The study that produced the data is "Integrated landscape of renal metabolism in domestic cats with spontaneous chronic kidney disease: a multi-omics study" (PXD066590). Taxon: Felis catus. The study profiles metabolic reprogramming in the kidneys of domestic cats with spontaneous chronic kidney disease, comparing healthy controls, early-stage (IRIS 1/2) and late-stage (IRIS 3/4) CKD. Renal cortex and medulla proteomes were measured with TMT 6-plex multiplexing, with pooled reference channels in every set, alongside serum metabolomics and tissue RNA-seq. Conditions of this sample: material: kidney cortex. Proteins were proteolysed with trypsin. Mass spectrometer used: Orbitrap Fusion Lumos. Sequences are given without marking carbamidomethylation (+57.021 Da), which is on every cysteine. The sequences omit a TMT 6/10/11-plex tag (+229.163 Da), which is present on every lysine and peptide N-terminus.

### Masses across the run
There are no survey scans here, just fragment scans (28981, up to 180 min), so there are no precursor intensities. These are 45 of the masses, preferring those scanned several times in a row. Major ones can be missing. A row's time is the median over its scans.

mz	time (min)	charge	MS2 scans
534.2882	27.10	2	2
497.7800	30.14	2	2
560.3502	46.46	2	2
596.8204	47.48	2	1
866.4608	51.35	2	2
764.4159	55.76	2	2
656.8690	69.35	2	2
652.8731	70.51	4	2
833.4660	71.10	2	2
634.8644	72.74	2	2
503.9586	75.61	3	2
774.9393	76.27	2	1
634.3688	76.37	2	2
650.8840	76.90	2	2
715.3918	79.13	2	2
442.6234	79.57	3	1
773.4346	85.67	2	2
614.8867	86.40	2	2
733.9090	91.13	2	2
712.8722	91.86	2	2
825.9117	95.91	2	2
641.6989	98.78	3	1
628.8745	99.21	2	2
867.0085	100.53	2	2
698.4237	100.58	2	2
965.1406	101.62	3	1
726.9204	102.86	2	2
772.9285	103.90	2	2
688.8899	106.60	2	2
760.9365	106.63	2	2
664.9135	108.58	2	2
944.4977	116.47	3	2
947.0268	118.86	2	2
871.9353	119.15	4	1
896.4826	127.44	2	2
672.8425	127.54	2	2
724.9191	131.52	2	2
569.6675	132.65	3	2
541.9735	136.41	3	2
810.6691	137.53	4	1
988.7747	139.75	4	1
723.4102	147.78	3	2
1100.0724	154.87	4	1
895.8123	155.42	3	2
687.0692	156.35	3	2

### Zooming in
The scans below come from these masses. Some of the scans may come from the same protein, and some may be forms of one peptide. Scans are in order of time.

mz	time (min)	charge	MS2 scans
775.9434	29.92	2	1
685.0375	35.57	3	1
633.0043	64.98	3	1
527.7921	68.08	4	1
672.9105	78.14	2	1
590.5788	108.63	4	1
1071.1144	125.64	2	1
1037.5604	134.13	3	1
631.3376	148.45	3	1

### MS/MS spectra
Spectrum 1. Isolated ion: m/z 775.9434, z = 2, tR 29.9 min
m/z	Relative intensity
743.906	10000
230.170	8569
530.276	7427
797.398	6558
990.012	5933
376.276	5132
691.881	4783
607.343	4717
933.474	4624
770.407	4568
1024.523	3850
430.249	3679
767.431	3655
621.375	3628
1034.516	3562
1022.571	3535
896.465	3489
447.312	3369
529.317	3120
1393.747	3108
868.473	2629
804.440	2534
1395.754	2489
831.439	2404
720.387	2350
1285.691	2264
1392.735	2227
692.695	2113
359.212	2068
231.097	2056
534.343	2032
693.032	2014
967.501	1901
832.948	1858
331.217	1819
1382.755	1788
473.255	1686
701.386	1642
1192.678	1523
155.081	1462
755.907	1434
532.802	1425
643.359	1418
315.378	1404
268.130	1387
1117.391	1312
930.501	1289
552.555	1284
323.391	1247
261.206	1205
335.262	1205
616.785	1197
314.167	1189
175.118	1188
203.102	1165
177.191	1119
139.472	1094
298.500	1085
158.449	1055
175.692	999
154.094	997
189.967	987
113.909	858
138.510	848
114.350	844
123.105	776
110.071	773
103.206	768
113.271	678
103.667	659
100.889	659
Peak identities:
y1 +K	376.276
y2 +A	447.312
y3 +S	534.343
y4 +S	621.375
y8	1022.571
y10 +AV	1192.678
b1 +E	359.212
b2 +A	430.249
b3 +V	529.317
b6 +SNT	831.439
b7 +V	930.501
a1	331.217
p-NH3^2	767.431
whole tag	230.170
Potential peptides:
* EAVSNTVSSAK | 0.99

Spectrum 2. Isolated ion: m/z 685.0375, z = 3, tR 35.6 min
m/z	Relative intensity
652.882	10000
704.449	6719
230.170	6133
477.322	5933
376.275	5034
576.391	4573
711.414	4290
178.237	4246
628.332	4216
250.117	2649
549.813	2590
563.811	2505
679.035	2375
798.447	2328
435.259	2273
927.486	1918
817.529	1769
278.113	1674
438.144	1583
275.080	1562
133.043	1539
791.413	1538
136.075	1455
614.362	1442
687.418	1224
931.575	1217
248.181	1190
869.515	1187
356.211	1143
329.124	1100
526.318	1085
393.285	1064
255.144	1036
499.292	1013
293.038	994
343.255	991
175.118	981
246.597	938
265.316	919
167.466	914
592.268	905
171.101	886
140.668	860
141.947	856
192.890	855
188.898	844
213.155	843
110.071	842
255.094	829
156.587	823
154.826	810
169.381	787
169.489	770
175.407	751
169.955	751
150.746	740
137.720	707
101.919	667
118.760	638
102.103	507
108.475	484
Peak identities:
y1 +R	175.118
y6	614.362
y7 +P	711.414
y7^2	356.211
y8 +S	798.447
y9 +E	927.486
b8	869.515
b8^2	435.259
b10^2 +AG	499.292
b11^2 +E	563.811
b12^2 +E	628.332
b16^2	791.413
y2-NH3	255.144
p-H2O^3	679.035
whole tag	230.170
Potential peptides:
* RGLGAGAGAGEESPAASLPR | 0.90

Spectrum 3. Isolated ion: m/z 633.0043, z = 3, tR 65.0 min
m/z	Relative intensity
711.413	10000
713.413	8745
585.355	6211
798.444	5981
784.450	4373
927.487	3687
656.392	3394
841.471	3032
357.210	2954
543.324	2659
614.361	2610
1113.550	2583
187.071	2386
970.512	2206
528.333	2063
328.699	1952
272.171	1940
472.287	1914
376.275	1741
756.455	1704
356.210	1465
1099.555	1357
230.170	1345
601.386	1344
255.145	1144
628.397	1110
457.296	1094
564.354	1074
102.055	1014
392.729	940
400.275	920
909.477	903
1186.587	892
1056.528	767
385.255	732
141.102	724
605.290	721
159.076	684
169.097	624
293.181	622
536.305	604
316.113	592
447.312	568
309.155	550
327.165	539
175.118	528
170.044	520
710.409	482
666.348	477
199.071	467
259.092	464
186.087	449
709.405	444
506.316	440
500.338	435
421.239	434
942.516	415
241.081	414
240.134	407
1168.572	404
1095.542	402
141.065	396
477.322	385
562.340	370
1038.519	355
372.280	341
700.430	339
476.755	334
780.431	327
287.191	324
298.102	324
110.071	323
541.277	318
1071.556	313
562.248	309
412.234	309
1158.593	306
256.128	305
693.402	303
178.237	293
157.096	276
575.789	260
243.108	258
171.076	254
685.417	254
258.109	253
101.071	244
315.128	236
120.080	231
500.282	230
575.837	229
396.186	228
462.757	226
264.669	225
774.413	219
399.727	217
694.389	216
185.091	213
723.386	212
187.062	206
Against scan 2, this peptide measures about 156.10 Da lighter. The peaks in common include scan 2's y1, y6, y7, y7^2, y8 and y9. Moved by the same mass: scan 2's b8 to 713.413 (b7 here).
Peak identities:
y1 +R	175.118
y2 +P	272.171
y3 +L	385.255
y4 +S	472.287
y5 +A	543.324
y6 +A	614.361
y7 +P	711.413
y7^2	356.210
y8 +S	798.444
y8^2	399.727
y9 +E	927.487
y10 +E	1056.528
y11 +G	1113.550
b1 +G	287.191
b2 +L	400.275
b3 +G	457.296
b4 +A	528.333
b5 +G	585.355
b6 +A	656.392
b7 +G	713.413
b8 +A	784.450
b9 +G	841.471
b10 +E	970.512
b11 +E	1099.555
b12 +S	1186.587
y2-NH3	255.145
y7-H2O	693.402
y7-NH3	694.389
y8-H2O	780.431
y9-H2O	909.477
y10-H2O	1038.519
y11-H2O	1095.542
b12-H2O	1168.572
a2	372.280
a4	500.338
a6	628.397
a7	685.417
a8	756.455
a10	942.516
a11	1071.556
a12	1158.593
int(AS-H2O)	141.065
int(PA-CO)	141.102
int(SP-CO)	157.096
int(AS)	159.076
int(PA)	169.097
int(SP)	185.091
int(GAG)	186.087
int(GE)	187.071
int(PAA)	240.134
int(EE-H2O)	241.081
int(SPA)	256.128
int(AGE)	258.109
int(EE)	259.092
int(GEE-H2O)	298.102
int(GAGE)	315.128
int(GEE)	316.113
int(SPAA)	327.165
immonium E	102.055
whole tag	230.170
Potential peptides:
* GLGAGAGAGEESPAASLPR | 0.99

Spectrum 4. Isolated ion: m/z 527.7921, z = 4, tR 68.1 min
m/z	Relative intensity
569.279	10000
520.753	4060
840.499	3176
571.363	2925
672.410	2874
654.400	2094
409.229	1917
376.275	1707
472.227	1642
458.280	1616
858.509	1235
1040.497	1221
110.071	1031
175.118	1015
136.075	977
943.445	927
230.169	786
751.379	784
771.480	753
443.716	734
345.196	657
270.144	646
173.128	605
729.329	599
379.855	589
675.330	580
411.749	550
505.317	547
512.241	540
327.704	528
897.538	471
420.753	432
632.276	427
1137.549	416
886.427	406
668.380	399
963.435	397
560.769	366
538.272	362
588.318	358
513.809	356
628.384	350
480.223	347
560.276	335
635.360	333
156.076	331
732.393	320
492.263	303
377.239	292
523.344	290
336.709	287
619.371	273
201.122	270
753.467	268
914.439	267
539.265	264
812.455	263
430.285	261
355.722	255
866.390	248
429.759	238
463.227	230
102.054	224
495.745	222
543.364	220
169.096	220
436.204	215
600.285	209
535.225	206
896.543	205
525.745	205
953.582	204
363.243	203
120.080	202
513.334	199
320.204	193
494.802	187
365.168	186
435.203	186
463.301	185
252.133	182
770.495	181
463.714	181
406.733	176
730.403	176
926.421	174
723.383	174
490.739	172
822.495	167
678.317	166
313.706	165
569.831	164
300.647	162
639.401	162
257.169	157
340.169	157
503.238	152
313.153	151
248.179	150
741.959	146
Peak identities:
y1 +R	175.118
y3 +PH	409.229
y4 +E	538.272
y5 +H	675.330
y7 +PN	886.427
y7^2	443.716
y8 +G	943.445
y8^2	472.227
y9 +P	1040.497
y9^2	520.753
y10 +P	1137.549
y10^2	569.279
y10^3	379.855
b1 +D	345.196
b2 +L	458.280
b3 +L	571.363
b4 +T	672.410
b5 +V	771.480
b6 +S	858.509
y7-NH3^2	435.203
y8-NH3	926.421
y8-NH3^2	463.714
y9-NH3^2	512.241
y10-H2O^2	560.276
y10-NH3^2	560.769
b4-H2O	654.400
b5-H2O	753.467
b6-H2O	840.499
b7-H2O	953.582
a2	430.285
a3	543.364
int(TV-CO)	173.128
int(TV)	201.122
int(PPG)	252.133
int(PPGPN)	463.227
int(PGPNH)	503.238
int(PPGPNH)	600.285
int(PGPNHE)	632.276
immonium E	102.054
immonium H	110.071
whole tag	230.169
Potential peptides:
* DLLTVSIPPGPNHEPHR | 0.99

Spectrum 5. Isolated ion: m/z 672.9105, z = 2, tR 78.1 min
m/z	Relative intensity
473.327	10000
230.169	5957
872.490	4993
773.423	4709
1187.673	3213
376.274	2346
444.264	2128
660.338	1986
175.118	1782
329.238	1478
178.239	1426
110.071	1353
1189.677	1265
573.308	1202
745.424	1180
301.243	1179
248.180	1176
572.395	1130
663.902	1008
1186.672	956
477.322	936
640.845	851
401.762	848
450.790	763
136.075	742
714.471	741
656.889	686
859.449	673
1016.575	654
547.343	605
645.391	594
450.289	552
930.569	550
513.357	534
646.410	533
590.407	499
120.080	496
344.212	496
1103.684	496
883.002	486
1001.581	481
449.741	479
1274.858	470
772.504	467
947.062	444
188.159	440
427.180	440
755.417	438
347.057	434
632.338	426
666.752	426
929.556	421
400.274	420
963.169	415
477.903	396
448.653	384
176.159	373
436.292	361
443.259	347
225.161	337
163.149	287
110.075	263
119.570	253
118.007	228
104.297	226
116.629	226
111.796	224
Peak identities:
y1 +K	376.274
y2 +P	473.327
y3 +V	572.395
y5 +SL	772.504
y7 +DE	1016.575
b1 +V	329.238
b2 +D	444.264
b3 +E	573.308
b4 +S	660.338
b5 +L	773.423
b6 +V	872.490
b5-H2O	755.417
a1	301.243
a5	745.424
p-H2O^2	663.902
whole tag	230.169
Potential peptides:
* VDESLVPK | 0.99

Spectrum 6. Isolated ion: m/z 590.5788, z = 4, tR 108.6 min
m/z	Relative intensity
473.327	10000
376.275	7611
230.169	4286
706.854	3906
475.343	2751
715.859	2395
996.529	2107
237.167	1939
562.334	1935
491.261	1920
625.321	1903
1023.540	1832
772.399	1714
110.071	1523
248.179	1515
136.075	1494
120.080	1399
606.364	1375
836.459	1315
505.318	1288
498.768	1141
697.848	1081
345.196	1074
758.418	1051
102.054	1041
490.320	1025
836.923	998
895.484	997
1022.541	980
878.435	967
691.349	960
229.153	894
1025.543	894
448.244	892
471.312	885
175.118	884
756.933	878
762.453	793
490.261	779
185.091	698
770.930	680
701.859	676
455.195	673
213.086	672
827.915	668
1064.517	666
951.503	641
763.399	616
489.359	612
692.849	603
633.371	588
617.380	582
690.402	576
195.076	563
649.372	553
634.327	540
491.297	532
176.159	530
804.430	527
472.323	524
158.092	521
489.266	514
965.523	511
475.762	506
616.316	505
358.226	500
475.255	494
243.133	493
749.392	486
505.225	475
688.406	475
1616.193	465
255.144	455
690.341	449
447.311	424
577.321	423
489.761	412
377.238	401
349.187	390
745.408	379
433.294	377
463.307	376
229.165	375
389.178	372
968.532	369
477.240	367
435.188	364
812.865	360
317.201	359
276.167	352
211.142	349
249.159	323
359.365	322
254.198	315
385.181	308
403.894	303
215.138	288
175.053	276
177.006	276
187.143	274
Peak identities:
y1 +K	376.275
y2 +P	473.327
y2^2	237.167
y15^2	951.503
b5	758.418
b6 +H	895.484
b6^2	448.244
b7 +T	996.529
b7^2	498.768
b10^2 +PSS	634.327
b11^2 +Y	715.859
b12^2 +I	772.399
b13^2 +E	836.923
b7-H2O^2	489.761
b7-NH3^2	490.261
b10-H2O^2	625.321
b11-H2O^2	706.854
b12-H2O^2	763.399
b13-H2O^2	827.915
b14-H2O^2	878.435
a7	968.532
int(PS)	185.091
int(TL-CO)	187.143
int(LP)	211.142
int(TL)	215.138
int(IE)	243.133
int(PSSY)	435.188
immonium E	102.054
immonium H	110.071
immonium Y	136.075
whole tag	230.169
Potential peptides:
* LDNVSHTPSSYIETLPK | 0.98

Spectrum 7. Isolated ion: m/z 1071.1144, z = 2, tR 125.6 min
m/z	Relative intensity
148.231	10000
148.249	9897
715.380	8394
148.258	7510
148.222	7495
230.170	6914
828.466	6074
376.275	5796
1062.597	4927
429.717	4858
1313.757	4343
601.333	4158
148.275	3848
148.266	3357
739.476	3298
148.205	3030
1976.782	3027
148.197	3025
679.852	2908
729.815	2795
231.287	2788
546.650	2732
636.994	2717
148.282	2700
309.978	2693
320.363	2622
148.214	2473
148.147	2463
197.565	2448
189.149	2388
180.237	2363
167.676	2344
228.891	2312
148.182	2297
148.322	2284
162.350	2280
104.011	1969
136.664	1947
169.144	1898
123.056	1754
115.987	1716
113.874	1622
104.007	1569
Peak identities:
y1 +K	376.275
y9	1313.757
b3 +LEE	601.333
b4 +N	715.380
b5 +L	828.466
p-NH3^2	1062.597
whole tag	230.170
Potential peptides:
* LEENLPILQQQTEK | 0.90

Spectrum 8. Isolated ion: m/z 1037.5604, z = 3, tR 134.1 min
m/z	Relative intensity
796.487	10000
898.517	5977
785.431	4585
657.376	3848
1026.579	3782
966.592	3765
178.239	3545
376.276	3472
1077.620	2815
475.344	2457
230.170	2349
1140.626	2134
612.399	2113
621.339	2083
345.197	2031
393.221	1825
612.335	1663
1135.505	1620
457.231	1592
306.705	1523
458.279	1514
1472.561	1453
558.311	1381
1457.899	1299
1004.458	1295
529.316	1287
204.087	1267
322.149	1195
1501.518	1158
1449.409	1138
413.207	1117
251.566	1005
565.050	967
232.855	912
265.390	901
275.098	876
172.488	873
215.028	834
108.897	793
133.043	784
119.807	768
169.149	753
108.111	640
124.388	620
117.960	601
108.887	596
Peak identities:
y1 +K	376.276
y2 +V	475.344
y3 +H	612.399
y3^2	306.705
y5 +PS	796.487
y7 +GL	966.592
b1 +D	345.197
b2 +I	458.279
b3 +A	529.316
b4 +Q	657.376
b5 +Q	785.431
b6 +L	898.517
b7 +Q	1026.579
b8 +N	1140.626
y8-NH3	1077.620
int(PSH)	322.149
immonium C(cam)	133.043
whole tag	230.170
Potential peptides:
* DIAQQLQNTCASLGSSIQGLPSHVK | 0.99

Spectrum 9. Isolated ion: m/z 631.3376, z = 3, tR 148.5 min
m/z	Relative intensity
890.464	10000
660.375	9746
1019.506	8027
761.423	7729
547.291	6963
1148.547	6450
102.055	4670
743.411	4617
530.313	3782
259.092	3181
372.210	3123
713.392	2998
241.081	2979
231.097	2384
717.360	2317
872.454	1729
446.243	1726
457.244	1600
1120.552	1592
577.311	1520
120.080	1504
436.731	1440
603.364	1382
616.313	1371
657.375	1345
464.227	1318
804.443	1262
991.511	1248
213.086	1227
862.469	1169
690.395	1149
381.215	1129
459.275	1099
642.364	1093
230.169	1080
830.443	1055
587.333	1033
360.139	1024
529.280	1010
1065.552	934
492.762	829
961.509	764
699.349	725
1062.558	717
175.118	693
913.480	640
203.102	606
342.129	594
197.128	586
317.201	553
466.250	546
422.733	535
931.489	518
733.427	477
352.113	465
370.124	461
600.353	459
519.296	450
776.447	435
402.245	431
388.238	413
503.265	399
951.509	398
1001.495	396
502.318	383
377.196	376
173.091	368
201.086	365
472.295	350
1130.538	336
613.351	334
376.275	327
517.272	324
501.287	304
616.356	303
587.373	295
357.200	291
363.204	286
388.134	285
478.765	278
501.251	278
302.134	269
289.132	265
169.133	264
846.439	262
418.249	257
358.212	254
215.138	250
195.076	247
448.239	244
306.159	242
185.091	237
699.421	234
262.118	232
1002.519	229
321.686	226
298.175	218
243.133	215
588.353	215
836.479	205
Peak identities:
y1 +R	175.118
y2 +M	306.159
y3 +A	377.196
y4 +S	464.227
y5 +L	577.311
y6 +L	690.395
y7^2 +A	381.215
y9 +AE	961.509
y10 +T	1062.558
b3 +AAE	501.287
b4 +D	616.313
b5 +T	717.360
b6 +L	830.443
b7 +T	931.489
b8 +A	1002.519
y2-NH3	289.132
y7-H2O^2	372.210
y8-H2O^2	436.731
b5-H2O	699.349
b7-H2O	913.480
int(TAE)	302.134
immonium E	102.055
whole tag	230.169
Potential peptides:
* AAEDTLTAEALLSAMR | 0.99

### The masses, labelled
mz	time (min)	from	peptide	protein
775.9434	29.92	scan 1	EAVSNTVSSAK	PLIN3
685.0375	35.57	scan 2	RGLGAGAGAGEESPAASLPR	PGRMC2
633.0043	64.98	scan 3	GLGAGAGAGEESPAASLPR	PGRMC2
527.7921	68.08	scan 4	DLLTVSIPPGPNHEPHR	SLC22A12
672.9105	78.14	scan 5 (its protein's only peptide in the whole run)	VDESLVPK	SLC17A3 (rests on one peptide)
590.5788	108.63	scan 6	LDNVSHTPSSYIETLPK	NAP1L4
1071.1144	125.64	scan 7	LEENLPILQQQTEK	PLIN3
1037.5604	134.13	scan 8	DIAQQLQNTCASLGSSIQGLPSHVK	PLIN3
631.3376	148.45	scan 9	AAEDTLTAEALLSAMR	SLC22A12

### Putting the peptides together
- Scans 1, 7 and 8: 3 peptides of Perilipin (PLIN3, A0ABI8AS21). These scans cover residues 109-122, 140-150 and 342-366 of its 444 residues.
- Scans 2 and 3: 2 peptides of Cytochrome b5 heme-binding domain-containing protein (PGRMC2, A0ABI7XCH6). These scans cover residues 110-129 of its 255 residues.
- Scans 4 and 9: 2 peptides of Major facilitator superfamily (MFS) profile domain-containing protein (SLC22A12, A0ABI7ZDX3). These scans cover residues 71-87 and 310-325 of its 553 residues.